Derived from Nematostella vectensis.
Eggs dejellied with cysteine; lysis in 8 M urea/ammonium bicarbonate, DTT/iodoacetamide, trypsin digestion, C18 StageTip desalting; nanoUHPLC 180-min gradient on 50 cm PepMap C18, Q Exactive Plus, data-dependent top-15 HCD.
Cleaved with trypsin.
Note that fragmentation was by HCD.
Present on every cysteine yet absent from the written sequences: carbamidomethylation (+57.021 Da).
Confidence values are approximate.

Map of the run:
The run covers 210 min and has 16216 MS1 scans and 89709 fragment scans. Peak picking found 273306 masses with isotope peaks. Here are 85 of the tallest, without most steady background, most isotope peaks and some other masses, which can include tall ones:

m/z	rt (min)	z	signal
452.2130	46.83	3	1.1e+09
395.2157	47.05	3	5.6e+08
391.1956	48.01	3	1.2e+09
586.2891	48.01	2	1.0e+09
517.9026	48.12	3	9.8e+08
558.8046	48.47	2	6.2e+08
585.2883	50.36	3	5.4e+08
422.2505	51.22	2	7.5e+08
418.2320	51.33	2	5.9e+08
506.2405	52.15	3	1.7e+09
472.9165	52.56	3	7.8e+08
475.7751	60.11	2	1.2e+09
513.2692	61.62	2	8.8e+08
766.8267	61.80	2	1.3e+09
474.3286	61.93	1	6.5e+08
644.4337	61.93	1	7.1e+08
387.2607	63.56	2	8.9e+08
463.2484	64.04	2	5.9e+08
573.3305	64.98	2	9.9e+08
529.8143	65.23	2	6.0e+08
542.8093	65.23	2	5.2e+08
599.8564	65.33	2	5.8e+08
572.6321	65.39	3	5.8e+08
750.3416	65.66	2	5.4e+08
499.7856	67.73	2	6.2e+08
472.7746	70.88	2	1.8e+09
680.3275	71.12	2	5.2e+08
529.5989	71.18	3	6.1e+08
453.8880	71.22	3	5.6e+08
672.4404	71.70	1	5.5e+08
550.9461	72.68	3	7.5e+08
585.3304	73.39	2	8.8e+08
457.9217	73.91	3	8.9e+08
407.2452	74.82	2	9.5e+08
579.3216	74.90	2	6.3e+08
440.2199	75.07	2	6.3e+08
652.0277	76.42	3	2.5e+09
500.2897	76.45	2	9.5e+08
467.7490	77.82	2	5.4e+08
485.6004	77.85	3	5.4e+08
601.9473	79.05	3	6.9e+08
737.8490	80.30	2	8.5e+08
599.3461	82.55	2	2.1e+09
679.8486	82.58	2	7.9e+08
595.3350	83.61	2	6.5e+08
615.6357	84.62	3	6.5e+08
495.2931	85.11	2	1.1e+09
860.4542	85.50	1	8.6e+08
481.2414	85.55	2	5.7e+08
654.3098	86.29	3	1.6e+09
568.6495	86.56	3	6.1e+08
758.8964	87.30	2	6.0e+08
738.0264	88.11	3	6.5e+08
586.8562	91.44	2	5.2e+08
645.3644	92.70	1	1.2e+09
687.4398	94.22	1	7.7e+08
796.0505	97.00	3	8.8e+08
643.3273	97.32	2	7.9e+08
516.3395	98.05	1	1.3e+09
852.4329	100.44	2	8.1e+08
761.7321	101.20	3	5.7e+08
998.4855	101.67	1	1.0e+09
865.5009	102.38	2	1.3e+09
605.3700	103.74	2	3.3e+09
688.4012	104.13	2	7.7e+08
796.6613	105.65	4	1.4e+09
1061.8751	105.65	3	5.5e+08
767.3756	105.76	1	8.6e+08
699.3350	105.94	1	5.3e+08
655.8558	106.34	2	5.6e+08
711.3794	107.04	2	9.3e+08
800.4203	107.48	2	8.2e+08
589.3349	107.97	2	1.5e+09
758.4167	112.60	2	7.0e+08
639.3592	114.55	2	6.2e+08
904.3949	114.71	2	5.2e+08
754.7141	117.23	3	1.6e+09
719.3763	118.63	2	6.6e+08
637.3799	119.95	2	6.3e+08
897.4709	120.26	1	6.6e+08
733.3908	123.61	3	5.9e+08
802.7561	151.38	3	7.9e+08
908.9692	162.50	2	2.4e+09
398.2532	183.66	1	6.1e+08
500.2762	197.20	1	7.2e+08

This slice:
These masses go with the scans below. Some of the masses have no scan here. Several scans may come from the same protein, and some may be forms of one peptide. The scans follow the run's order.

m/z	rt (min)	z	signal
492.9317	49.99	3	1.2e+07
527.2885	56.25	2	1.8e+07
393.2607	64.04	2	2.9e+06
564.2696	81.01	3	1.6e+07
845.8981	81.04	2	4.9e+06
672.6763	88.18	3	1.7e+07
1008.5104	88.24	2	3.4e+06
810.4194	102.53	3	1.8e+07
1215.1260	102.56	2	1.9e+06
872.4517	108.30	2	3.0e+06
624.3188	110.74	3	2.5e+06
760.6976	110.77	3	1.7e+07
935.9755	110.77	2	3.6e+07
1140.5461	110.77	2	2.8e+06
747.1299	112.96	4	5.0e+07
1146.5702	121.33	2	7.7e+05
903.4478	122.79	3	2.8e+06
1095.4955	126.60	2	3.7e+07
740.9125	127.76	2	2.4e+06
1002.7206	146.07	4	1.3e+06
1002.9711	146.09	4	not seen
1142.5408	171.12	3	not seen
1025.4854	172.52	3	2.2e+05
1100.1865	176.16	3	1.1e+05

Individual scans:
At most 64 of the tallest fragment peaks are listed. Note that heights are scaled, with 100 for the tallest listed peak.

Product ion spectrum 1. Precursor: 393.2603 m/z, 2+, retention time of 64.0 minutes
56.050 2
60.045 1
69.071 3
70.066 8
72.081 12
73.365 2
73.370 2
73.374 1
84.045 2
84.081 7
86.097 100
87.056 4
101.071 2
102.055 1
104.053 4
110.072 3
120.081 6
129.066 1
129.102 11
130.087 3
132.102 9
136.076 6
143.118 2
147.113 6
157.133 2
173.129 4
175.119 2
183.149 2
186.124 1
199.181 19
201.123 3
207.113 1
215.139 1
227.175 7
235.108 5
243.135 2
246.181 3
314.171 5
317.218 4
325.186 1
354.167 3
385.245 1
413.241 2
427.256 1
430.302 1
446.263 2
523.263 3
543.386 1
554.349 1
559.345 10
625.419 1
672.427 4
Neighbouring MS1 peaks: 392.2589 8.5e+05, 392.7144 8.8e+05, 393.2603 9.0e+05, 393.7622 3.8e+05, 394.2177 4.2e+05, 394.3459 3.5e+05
Putative peptide: ILLEAVK
Estimated confidence: 0.95
Other candidates: none
Matched peaks: 72.081 V immonium, 84.045 E-H2O immonium, 84.081 K-NH3 immonium, 86.097 L/I immonium, 102.055 E immonium, 129.102 y_1-H2O, 130.087 y_1-NH3, 147.113 y_1, 199.181 a_2, 215.139 internal LE-CO, 227.175 b_2, 243.135 internal LE, 246.181 y_2, 314.171 internal LEA, 317.218 y_3, 413.241 internal LEAV, 427.256 internal LLEA, 446.263 y_4, 559.345 y_5, 672.427 y_6

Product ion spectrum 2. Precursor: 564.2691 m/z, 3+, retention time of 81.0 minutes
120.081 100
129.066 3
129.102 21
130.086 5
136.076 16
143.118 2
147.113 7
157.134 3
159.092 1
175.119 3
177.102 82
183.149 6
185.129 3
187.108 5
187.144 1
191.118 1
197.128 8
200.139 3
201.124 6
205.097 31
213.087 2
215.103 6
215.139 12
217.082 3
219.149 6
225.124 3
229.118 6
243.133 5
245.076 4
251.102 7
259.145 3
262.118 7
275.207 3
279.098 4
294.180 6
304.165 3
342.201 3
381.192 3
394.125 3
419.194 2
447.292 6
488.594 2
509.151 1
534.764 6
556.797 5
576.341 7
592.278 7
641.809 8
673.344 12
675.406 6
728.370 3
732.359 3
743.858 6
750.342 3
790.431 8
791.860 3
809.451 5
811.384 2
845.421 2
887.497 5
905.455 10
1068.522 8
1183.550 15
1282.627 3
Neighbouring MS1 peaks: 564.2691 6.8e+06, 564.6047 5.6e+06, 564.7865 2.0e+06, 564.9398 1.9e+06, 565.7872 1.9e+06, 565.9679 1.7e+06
Putative peptide: GFGFVDYDDVETAKK
Estimated confidence: 0.99
Other candidates: none
Matched peaks: 120.081 F immonium, 129.102 y_1-H2O, 130.086 y_1-NH3, 136.076 Y immonium, 147.113 y_1, 177.102 a_2, 187.108 internal VD-CO, 200.139 internal AK, 201.124 internal VE-CO, 205.097 b_2, 215.103 internal VD, 229.118 internal VE, 251.102 internal DY-CO, 262.118 b_3, 275.207 y_2, 279.098 internal DY, 304.165 internal GFV, 394.125 internal DYD, 419.194 internal GFVD, 447.292 y_4, 509.151 internal DYDD, 534.764 y_9²⁺, 576.341 y_5, 592.278 y_10²⁺, 641.809 y_11²⁺, 675.406 y_6, 743.858 y_13²⁺, 790.431 y_7, 905.455 y_8, 1068.522 y_9, 1183.550 y_10, 1282.627 y_11

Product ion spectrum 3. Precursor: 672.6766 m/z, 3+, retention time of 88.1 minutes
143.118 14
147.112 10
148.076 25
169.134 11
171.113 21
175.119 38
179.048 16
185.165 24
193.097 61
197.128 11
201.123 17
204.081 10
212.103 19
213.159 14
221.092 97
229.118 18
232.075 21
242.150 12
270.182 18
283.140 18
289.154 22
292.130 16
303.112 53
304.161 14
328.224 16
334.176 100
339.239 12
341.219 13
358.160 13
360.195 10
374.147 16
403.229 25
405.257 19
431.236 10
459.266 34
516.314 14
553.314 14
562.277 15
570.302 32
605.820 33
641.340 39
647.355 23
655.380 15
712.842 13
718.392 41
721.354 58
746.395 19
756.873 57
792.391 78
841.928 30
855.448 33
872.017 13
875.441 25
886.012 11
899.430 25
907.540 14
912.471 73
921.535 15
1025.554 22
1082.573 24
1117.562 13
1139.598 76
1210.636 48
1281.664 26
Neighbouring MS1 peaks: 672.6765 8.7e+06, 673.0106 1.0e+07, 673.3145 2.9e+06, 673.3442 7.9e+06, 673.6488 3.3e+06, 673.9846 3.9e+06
Putative peptide: YGLVAACAAGGLGHAMIVER
Estimated confidence: 0.99
Other candidates: none
Matched peaks: 143.118 internal GL-CO, 171.113 internal GL, 175.119 y_1, 185.165 internal LV-CO, 193.097 a_2, 201.123 internal VE-CO, 204.081 internal AC-CO, 213.159 internal LV, 221.092 b_2, 229.118 internal VE, 232.075 internal AC, 242.150 internal VAA, 270.182 internal GLV, 303.112 internal AAC, 304.161 y_2, 334.176 b_3, 341.219 internal GLVA, 374.147 internal AACA, 403.229 y_3, 516.314 y_4, 570.302 y_11²⁺, 605.820 y_12²⁺, 641.340 y_13²⁺, 647.355 y_5, 712.842 y_14-NH3²⁺, 718.392 y_6, 721.354 y_14²⁺, 756.873 y_15²⁺, 792.391 y_16²⁺, 841.928 y_17²⁺, 855.448 y_7, 912.471 y_8, 1025.554 y_9, 1082.573 y_10, 1139.598 y_11, 1210.636 y_12, 1281.664 y_13

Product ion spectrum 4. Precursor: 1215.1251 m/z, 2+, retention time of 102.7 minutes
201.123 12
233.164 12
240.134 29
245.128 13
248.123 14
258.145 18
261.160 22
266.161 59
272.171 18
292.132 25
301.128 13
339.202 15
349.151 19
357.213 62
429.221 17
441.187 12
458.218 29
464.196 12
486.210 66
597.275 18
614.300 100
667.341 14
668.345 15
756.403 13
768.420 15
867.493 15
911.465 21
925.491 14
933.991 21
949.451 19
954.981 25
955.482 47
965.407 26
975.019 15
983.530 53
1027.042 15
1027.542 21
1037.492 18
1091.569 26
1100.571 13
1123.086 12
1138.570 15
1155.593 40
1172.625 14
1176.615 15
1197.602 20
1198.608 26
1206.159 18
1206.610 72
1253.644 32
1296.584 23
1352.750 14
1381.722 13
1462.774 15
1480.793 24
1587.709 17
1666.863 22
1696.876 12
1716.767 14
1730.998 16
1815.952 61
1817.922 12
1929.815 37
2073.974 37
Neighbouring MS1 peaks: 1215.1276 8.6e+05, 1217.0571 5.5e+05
Putative peptide: NAYHKPSINLDKVWSLVSEQT
Estimated confidence: 0.99
Other candidates: none
Matched peaks: 201.123 internal SI, 248.123 y_2, 266.161 internal HK, 301.128 internal YH, 349.151 b_3, 357.213 internal LDK, 429.221 internal YHK, 464.196 y_4, 486.210 b_4, 597.275 b_5-NH3, 614.300 b_5, 911.465 b_8, 925.491 b_16-NH3²⁺, 933.991 b_16²⁺, 949.451 y_8, 975.019 b_17-NH3²⁺, 983.530 b_17²⁺, 1027.042 b_18²⁺, 1027.542 b_18²⁺+i, 1091.569 b_19²⁺, 1155.593 b_20²⁺, 1176.615 y_10, 1206.610 parent-NH3²⁺, 1253.644 b_11, 1381.722 b_12, 1462.774 b_13-H2O, 1480.793 b_13, 1666.863 b_14, 1815.952 y_16

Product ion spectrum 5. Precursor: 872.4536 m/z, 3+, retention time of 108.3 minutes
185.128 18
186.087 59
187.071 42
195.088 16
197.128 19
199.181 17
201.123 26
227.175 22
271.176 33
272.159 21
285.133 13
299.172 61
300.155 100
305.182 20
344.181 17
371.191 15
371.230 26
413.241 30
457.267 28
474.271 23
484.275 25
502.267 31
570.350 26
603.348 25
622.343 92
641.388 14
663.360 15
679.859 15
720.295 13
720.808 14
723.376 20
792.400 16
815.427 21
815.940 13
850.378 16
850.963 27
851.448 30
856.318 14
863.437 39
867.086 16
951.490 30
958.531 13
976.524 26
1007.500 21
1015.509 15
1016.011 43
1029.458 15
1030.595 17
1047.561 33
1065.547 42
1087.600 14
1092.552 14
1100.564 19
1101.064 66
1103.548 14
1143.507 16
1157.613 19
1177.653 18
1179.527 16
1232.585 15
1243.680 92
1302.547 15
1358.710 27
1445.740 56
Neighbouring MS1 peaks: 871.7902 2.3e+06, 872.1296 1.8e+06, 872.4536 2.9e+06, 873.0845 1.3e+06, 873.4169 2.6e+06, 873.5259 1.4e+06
Putative peptide: DALLAVEN[Deamidated]DDTQKLQQQVANLSAK picked at isotope +2
Estimated confidence: 0.50
Other candidates: DALLAVENDDTQKLQ[Deamidated]QQVANLSAK picked at isotope +2 [0.20]; DALLAVENDDTQ[Deamidated]KLQQQVANLSAK picked at isotope +2 [0.15]
Matched peaks under the best match: 187.071 b_2, 201.123 y_2-NH3, 272.159 a_3, 299.172 internal QVA, 300.155 b_3, 305.182 y_3, 413.241 b_4, 484.275 b_5, 603.348 y_6, 951.490 y_17²⁺, 958.531 y_9, 1007.500 y_18-NH3²⁺, 1016.011 y_18²⁺, 1065.547 y_19²⁺, 1092.552 y_20-NH3²⁺, 1101.064 y_20²⁺, 1157.613 y_21²⁺

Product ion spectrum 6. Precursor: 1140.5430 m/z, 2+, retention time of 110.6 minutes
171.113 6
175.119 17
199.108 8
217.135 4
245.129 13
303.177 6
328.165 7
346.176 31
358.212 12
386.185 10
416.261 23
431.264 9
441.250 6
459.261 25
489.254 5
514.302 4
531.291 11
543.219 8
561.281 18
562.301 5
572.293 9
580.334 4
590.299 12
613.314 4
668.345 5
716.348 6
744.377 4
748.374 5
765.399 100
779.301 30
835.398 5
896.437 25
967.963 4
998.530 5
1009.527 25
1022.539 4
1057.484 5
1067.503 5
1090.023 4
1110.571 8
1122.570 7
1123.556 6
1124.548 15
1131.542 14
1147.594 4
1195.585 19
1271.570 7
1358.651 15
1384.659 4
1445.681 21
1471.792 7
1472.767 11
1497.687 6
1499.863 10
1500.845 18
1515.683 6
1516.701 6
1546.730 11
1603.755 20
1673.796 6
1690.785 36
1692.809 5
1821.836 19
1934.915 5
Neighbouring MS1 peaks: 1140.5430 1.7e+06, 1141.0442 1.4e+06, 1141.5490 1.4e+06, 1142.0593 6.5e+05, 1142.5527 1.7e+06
Putative peptide: TPFLMSGTSYADLMPHDLQR
Estimated confidence: 0.99
Other candidates: none
Matched peaks: 171.113 a_2, 175.119 y_1, 199.108 b_2, 217.135 internal PF-CO, 245.129 internal PF, 303.177 y_2, 328.165 b_3-H2O, 346.176 b_3, 358.212 internal PFL, 416.261 y_3, 431.264 a_4, 441.250 b_4-H2O, 459.261 b_4, 489.254 internal PFLM, 531.291 y_4, 572.293 b_5-H2O, 590.299 b_5, 668.345 y_5, 716.348 b_7-H2O, 748.374 y_6-NH3, 765.399 y_6, 835.398 b_8, 896.437 y_7, 967.963 y_17²⁺, 1009.527 y_8, 1090.023 y_19²⁺, 1124.548 y_9, 1131.542 parent-H2O²⁺, 1195.585 y_10, 1271.570 b_12, 1358.651 y_11, 1384.659 b_13, 1445.681 y_12, 1497.687 b_14-H2O, 1515.683 b_14, 1546.730 y_13, 1603.755 y_14, 1690.785 y_15, 1821.836 y_16, 1934.915 y_17

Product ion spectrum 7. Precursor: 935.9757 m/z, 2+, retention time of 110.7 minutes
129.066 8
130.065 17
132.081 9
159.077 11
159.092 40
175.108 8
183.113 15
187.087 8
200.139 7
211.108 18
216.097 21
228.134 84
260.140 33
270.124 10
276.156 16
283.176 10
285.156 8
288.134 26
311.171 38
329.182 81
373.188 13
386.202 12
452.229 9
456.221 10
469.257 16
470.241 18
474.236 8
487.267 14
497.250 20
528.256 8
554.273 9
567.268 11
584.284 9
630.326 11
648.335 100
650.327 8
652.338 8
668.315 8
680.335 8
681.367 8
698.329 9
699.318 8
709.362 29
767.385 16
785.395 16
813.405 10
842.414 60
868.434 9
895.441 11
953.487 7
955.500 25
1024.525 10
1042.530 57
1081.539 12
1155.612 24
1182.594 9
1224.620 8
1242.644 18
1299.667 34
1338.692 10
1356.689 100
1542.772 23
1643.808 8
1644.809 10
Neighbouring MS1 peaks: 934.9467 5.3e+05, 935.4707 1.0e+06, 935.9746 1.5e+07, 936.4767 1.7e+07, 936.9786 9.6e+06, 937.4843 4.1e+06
Putative peptide: LNTWGGSLSIGHPFGATGV
Estimated confidence: 0.99
Other candidates: none
Matched peaks: 129.066 internal GA, 159.077 internal TG, 159.092 W immonium, 175.108 y_2, 200.139 a_2, 211.108 b_2-NH3, 216.097 internal NT, 228.134 b_2, 260.140 internal TW-CO, 270.124 internal TW-H2O, 276.156 y_3, 288.134 internal TW, 311.171 b_3-H2O, 329.182 b_3, 373.188 internal PFGA, 386.202 y_5-H2O, 474.236 internal PFGAT, 497.250 b_4-H2O, 554.273 b_5-H2O, 630.326 y_7-H2O, 648.335 y_7, 698.329 b_7-H2O, 767.385 y_8-H2O, 785.395 y_8, 813.405 y_17-H2O²⁺, 842.414 y_9, 868.434 b_18-H2O²⁺, 955.500 y_10, 1024.525 y_11-H2O, 1042.530 y_11, 1155.612 y_12, 1242.644 y_13, 1299.667 y_14, 1338.692 y_15-H2O, 1356.689 y_15, 1542.772 y_16, 1643.808 y_17, 1644.809 y_17+i

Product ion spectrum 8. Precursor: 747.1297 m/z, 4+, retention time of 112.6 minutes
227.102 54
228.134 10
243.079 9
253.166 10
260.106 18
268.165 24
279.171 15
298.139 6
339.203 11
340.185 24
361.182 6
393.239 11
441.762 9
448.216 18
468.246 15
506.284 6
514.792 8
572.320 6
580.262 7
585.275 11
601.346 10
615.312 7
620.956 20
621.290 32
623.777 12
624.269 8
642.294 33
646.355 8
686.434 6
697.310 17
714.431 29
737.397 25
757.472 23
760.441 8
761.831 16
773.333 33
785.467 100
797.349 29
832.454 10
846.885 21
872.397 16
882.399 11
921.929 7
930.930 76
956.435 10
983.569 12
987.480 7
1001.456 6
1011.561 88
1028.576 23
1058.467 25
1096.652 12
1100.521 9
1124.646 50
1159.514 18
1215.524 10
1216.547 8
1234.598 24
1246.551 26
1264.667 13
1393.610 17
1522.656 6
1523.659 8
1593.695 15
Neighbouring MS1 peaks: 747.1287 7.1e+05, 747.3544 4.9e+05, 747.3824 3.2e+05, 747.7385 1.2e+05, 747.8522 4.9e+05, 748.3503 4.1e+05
Putative peptide: LRPSFLAPELPAVAEFSTGEVMGHSADR picked at isotope +1
Estimated confidence: 0.99
Other candidates: none
Matched peaks: 227.102 internal PE, 253.166 b_2-NH3, 268.165 internal PAV, 298.139 internal APE, 339.203 internal PAVA, 340.185 internal PEL, 361.182 y_3, 393.239 b_7²⁺, 441.762 b_8²⁺, 448.216 y_4, 468.246 internal PAVAE, 506.284 b_9²⁺, 580.262 y_11²⁺, 585.275 y_5, 601.346 b_5, 615.312 internal PAVAEF, 620.956 y_18³⁺, 621.290 y_18³⁺+i, 623.777 y_12²⁺, 642.294 y_6, 686.434 a_6, 697.310 y_13²⁺, 714.431 b_6, 757.472 a_7, 761.831 y_14²⁺, 773.333 y_7, 785.467 b_7, 797.349 y_15²⁺, 846.885 y_16²⁺, 872.397 y_8, 882.399 y_17²⁺, 921.929 y_18-H2O²⁺, 930.930 y_18²⁺, 983.569 a_9, 987.480 y_19²⁺, 1001.456 y_9, 1011.561 b_9, 1058.467 y_10, 1096.652 a_10, 1100.521 y_21²⁺, 1124.646 b_10, 1159.514 y_11, 1246.551 y_12, 1393.610 y_13, 1522.656 y_14, 1523.659 y_14+i, 1593.695 y_15

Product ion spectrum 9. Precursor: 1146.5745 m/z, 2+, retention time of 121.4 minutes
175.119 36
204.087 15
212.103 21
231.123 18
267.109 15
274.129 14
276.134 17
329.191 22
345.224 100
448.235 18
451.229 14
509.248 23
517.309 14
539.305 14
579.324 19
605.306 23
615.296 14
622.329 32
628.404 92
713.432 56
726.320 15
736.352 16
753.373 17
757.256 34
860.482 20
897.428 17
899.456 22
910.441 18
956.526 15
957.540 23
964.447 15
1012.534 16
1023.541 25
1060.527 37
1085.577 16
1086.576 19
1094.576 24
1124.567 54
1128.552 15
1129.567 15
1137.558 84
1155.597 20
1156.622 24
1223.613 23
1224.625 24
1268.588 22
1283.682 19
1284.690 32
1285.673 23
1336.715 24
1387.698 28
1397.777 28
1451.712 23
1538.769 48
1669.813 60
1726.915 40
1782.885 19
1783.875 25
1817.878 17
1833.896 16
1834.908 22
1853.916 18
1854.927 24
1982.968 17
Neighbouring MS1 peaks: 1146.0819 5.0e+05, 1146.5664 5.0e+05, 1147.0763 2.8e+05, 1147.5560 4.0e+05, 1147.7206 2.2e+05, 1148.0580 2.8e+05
Putative peptide: EGFTEPTMIQAQ[Deamidated]GWPVALTGR picked at isotope +2
Estimated confidence: 0.30
Other candidates: EGFTEPTMIQAQGWPVALTGR picked at isotope +3 [0.15]; NSKM[Oxidation]MVAVYGTAGIVYREMR [0.10]
Matched peaks under the best match: 175.119 y_1, 517.309 y_5, 713.432 y_7, 956.526 y_9, 1085.577 y_10, 1086.576 y_10+i, 1156.622 y_11, 1284.690 y_12, 1397.777 y_13, 1726.915 y_16

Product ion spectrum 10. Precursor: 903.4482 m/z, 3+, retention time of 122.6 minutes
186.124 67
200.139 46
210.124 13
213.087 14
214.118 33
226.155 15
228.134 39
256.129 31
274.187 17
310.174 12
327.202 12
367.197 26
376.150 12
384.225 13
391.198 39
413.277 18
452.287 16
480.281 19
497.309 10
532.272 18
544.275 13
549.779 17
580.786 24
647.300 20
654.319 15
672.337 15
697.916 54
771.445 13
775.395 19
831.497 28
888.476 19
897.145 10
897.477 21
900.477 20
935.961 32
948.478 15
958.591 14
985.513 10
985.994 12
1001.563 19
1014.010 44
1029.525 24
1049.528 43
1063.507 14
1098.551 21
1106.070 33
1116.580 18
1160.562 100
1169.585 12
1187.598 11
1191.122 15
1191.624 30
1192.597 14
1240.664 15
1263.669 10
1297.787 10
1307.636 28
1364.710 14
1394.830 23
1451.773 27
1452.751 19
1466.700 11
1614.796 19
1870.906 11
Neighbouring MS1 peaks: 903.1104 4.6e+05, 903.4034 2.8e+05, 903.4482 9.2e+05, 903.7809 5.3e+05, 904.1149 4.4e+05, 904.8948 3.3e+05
Putative peptide: NVPKPVTTFEESAFPDYIQSYFK picked at isotope +1
Estimated confidence: 0.90
Other candidates: none
Matched peaks: 186.124 a_2, 214.118 b_2, 376.150 internal PDY, 544.275 y_4, 580.786 y_9²⁺, 654.319 y_10²⁺, 672.337 y_5, 948.478 y_7, 1063.507 y_8, 1160.562 y_9, 1307.636 y_10

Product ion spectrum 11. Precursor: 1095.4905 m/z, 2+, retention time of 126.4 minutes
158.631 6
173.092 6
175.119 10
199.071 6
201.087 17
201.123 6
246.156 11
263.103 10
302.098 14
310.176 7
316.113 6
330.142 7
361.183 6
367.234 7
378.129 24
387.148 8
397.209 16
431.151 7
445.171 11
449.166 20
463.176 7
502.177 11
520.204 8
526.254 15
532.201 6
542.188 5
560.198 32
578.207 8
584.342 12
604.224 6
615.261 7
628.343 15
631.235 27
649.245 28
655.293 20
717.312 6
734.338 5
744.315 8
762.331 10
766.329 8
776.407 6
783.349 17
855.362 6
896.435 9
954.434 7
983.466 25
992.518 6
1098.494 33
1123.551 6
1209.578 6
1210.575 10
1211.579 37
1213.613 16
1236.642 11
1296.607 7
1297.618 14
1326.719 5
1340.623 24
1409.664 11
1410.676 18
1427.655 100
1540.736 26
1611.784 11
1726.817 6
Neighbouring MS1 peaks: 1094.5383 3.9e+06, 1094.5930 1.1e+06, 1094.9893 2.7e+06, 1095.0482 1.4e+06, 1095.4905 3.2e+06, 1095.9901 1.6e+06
Putative peptide: unidentified

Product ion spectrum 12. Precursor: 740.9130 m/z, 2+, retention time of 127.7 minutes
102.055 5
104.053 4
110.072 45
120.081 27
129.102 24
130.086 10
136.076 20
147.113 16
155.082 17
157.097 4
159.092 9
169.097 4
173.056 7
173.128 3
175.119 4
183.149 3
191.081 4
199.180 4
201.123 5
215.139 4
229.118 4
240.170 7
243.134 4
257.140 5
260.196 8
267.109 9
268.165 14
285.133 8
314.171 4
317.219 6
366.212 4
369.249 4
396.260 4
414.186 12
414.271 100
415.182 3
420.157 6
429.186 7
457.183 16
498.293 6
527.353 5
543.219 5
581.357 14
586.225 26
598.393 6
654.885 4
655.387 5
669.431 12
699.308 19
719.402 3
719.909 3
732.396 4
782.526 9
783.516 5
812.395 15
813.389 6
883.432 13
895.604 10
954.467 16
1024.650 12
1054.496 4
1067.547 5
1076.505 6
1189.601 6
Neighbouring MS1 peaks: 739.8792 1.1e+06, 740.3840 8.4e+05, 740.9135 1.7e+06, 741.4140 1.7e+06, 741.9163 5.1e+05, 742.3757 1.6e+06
Putative peptide: no peptide assigned

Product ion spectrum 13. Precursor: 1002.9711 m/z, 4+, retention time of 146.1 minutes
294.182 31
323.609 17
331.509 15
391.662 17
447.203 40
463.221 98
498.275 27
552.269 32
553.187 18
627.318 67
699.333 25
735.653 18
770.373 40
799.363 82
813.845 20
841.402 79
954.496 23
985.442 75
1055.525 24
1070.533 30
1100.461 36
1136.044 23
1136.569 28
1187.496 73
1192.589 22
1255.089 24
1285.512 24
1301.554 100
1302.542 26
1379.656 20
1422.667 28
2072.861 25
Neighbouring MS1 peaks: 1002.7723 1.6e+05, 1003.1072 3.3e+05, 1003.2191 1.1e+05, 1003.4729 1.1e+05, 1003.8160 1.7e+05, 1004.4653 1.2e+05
Putative peptide: AKNPKPTDDNESMSVFLGNLSFDADEETLAAFFEEK picked at isotope +2
Estimated confidence: 0.40
Other candidates: AKNPKPTDDNESMSVFLGN[Deamidated]LSFDADEETLAAFFEEK picked at isotope +1 [0.05]; AKNPKPTDDN[Deamidated]ESMSVFLGNLSFDADEETLAAFFEEK picked at isotope +1 [0.05]; AKN[Deamidated]PKPTDDNESMSVFLGNLSFDADEETLAAFFEEK picked at isotope +1 [0.05]
Either deamidation, or the instrument picked a heavier isotope.
Matched peaks under the best match: 463.221 internal LSFD, 552.269 y_4, 699.333 y_5, 770.373 y_6, 799.363 b_15-NH3²⁺, 841.402 y_7, 954.496 y_8, 1055.525 y_9

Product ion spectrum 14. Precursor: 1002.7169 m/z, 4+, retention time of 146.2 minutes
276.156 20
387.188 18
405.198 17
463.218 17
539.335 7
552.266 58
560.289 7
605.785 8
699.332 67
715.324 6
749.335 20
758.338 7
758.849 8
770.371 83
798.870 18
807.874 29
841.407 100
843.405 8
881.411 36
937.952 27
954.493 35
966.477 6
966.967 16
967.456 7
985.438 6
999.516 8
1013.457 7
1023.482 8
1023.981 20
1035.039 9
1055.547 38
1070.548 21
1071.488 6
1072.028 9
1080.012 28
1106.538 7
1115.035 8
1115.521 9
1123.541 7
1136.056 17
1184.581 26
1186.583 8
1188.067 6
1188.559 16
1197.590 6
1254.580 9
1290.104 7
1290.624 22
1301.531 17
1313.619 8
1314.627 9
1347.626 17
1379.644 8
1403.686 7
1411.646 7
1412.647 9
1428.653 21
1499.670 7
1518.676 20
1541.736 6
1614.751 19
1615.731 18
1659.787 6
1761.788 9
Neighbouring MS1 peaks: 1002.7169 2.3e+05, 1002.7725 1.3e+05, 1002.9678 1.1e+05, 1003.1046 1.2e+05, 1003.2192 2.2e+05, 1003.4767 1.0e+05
Putative peptide: AKNPKPTDDNESMSVFLGNLSFDADEETLAAFFEEK picked at isotope +1
Estimated confidence: 0.98
Other candidates: none
Matched peaks: 276.156 y_2, 387.188 y_3-H2O, 405.198 y_3, 463.218 internal LSFD, 539.335 b_5, 552.266 y_4, 605.785 b_11²⁺, 699.332 y_5, 749.335 b_14-H2O²⁺, 758.338 b_14²⁺, 770.371 y_6, 798.870 b_15-H2O²⁺, 807.874 b_15²⁺, 841.407 y_7, 881.411 b_16²⁺, 937.952 b_17²⁺, 954.493 y_8, 966.477 b_18²⁺, 1023.482 b_19²⁺, 1023.981 b_19²⁺+i, 1055.547 y_9, 1080.012 b_20²⁺, 1115.035 b_21-NH3²⁺, 1123.541 b_21²⁺, 1184.581 y_10, 1188.067 b_22-H2O²⁺, 1188.559 b_22-NH3²⁺, 1254.580 b_23²⁺, 1290.104 b_24²⁺, 1313.619 y_11, 1314.627 y_11+i, 1347.626 b_25²⁺, 1411.646 y_12-NH3, 1412.647 y_12-NH3+i, 1428.653 b_13, 1499.670 y_13, 1518.676 b_28-NH3²⁺, 1614.751 b_15, 1761.788 b_16

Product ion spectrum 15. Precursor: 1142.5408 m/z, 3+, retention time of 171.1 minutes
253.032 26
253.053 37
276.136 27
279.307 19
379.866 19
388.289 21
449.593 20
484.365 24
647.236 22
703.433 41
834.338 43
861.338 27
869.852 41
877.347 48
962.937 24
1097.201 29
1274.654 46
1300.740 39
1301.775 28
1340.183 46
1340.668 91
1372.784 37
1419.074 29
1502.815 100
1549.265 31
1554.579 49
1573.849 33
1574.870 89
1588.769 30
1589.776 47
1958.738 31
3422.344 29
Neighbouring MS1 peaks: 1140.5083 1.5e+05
Putative peptide: MPTDSDVMSAMDSGELALAMAEQLLNSEVLKK picked at isotope +1
Estimated confidence: 0.80
Other candidates: MPTDSDVMSAMDSGELALAMAEQLLN[Deamidated]SEVLKK [0.05]
Matched peaks under the best match: 388.289 y_3, 647.236 b_6, 703.433 y_6, 877.347 b_8, 1274.654 y_24²⁺, 1300.740 y_11, 1340.183 y_25²⁺, 1502.815 y_13, 1554.579 b_15, 1573.849 y_14, 1589.776 y_30-H2O²⁺

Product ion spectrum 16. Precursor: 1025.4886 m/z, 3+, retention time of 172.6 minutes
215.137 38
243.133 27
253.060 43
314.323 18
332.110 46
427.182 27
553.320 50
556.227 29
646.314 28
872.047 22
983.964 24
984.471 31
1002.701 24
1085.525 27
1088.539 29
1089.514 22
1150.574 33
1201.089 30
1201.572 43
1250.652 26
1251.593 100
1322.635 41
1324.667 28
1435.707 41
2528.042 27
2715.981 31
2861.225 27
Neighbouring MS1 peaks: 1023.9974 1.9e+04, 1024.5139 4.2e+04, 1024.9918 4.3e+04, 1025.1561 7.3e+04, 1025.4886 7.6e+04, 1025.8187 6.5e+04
Putative peptide: ELSDEVTMSIGQAFELAYEQFMHLQR picked at isotope +2
Estimated confidence: 0.90
Other candidates: none
Matched peaks: 215.137 a_2, 243.133 b_2, 332.110 internal SDE, 427.182 b_4-H2O, 553.320 y_4, 556.227 b_5-H2O, 984.471 y_16²⁺, 1088.539 y_8, 1251.593 y_9, 1322.635 y_10, 1435.707 y_11

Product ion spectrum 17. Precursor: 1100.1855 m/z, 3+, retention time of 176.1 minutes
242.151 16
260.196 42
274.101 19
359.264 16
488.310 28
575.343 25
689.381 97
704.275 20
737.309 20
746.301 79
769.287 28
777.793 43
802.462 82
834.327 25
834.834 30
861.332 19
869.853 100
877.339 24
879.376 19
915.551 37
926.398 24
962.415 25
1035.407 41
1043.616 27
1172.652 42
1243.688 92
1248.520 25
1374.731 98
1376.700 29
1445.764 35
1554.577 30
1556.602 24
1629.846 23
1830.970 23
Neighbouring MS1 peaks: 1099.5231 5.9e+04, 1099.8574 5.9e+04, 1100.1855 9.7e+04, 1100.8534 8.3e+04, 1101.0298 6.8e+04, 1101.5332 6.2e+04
Putative peptide: MPTDSDVMSAMDSGELALAMAEQLLNSEVLK picked at isotope +2
Estimated confidence: 0.98
Other candidates: none
Matched peaks: 242.151 internal QL, 260.196 y_2, 274.101 internal SGE, 359.264 y_3, 488.310 y_4, 575.343 y_5, 689.381 y_6, 746.301 b_7, 802.462 y_7, 877.339 b_8, 915.551 y_8, 1035.407 b_10, 1043.616 y_9, 1172.652 y_10, 1243.688 y_11, 1374.731 y_12, 1445.764 y_13, 1554.577 b_15

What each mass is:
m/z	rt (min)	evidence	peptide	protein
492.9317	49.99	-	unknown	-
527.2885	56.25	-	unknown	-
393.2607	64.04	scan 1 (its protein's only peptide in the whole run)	ILLEAVK	Uncharacterized protein (A7RZG4) (rests on one peptide)
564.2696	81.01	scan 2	GFGFVDYDDVETAKK	Serine/arginine-rich splicing factor 2 (A7SCR4)
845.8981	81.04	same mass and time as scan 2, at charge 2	GFGFVDYDDVETAKK	Serine/arginine-rich splicing factor 2 (A7SCR4)
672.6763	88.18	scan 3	YGLVAACAAGGLGHAMIVER	Trifunctional enzyme subunit beta, mitochondrial (A7SJI9)
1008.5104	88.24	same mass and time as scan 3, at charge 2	YGLVAACAAGGLGHAMIVER	Trifunctional enzyme subunit beta, mitochondrial (A7SJI9)
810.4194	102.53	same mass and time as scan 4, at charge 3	NAYHKPSINLDKVWSLVSEQT	Large ribosomal subunit protein uL15 (A7RLF6)
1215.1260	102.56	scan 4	NAYHKPSINLDKVWSLVSEQT	Large ribosomal subunit protein uL15 (A7RLF6)
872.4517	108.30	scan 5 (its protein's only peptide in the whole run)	DALLAVEN[Deamidated]DDTQKLQQQVANLSAK picked at isotope +2 (uncertain)	Uncharacterized protein (A7S833) (rests on one peptide)
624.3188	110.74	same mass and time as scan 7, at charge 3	LNTWGGSLSIGHPFGATGV	Trifunctional enzyme subunit beta, mitochondrial (A7SJI9)
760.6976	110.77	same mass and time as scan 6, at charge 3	TPFLMSGTSYADLMPHDLQR	Trifunctional enzyme subunit beta, mitochondrial (A7SJI9)
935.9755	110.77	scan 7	LNTWGGSLSIGHPFGATGV	Trifunctional enzyme subunit beta, mitochondrial (A7SJI9)
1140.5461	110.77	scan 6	TPFLMSGTSYADLMPHDLQR	Trifunctional enzyme subunit beta, mitochondrial (A7SJI9)
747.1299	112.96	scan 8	LRPSFLAPELPAVAEFSTGEVMGHSADR picked at isotope +1	Trifunctional enzyme subunit beta, mitochondrial (A7SJI9)
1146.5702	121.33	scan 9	EGFTEPTMIQAQ[Deamidated]GWPVALTGR picked at isotope +2 (only a guess)	RNA helicase (A7SDX5), if the peptide is right
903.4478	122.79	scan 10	NVPKPVTTFEESAFPDYIQSYFK picked at isotope +1	RNA helicase (A7SDX5)
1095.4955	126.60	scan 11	unknown	-
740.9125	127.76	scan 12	unknown	-
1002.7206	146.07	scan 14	AKNPKPTDDNESMSVFLGNLSFDADEETLAAFFEEK picked at isotope +1	Serine/arginine-rich splicing factor 2 (A7SCR4)
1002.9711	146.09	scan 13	AKNPKPTDDNESMSVFLGNLSFDADEETLAAFFEEK picked at isotope +2 (only a guess)	Serine/arginine-rich splicing factor 2 (A7SCR4), if the peptide is right
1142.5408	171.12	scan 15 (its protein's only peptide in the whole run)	MPTDSDVMSAMDSGELALAMAEQLLNSEVLKK picked at isotope +1 (modification uncertain)	Uncharacterized protein (A7RZG4) (rests on one peptide)
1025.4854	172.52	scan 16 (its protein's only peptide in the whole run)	ELSDEVTMSIGQAFELAYEQFMHLQR picked at isotope +2	Uncharacterized protein (A7RZG4) (rests on one peptide)
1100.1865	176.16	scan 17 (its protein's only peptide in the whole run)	MPTDSDVMSAMDSGELALAMAEQLLNSEVLK picked at isotope +2	Uncharacterized protein (A7RZG4) (rests on one peptide)

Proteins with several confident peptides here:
- Scans 1, 15, 16 and 17: 4 peptides of Uncharacterized protein (NEMVEDRAFT_v1g183746, A7RZG4). These scans cover residues 70-76, 201-232 and 360-385 of its 396 residues.
- Scans 2 and 14: 2 peptides of Serine/arginine-rich splicing factor 2 (NEMVEDRAFT_v1g244349, A7SCR4). These scans cover residues 356-391 and 516-530 of its 607 residues. Scan 13 may belong here too.
- Scans 3, 6, 7 and 8: 4 peptides of Trifunctional enzyme subunit beta, mitochondrial (NEMVEDRAFT_v1g120584, A7SJI9). These scans cover residues 24-43, 164-191, 380-398 and 415-434 of its 437 residues.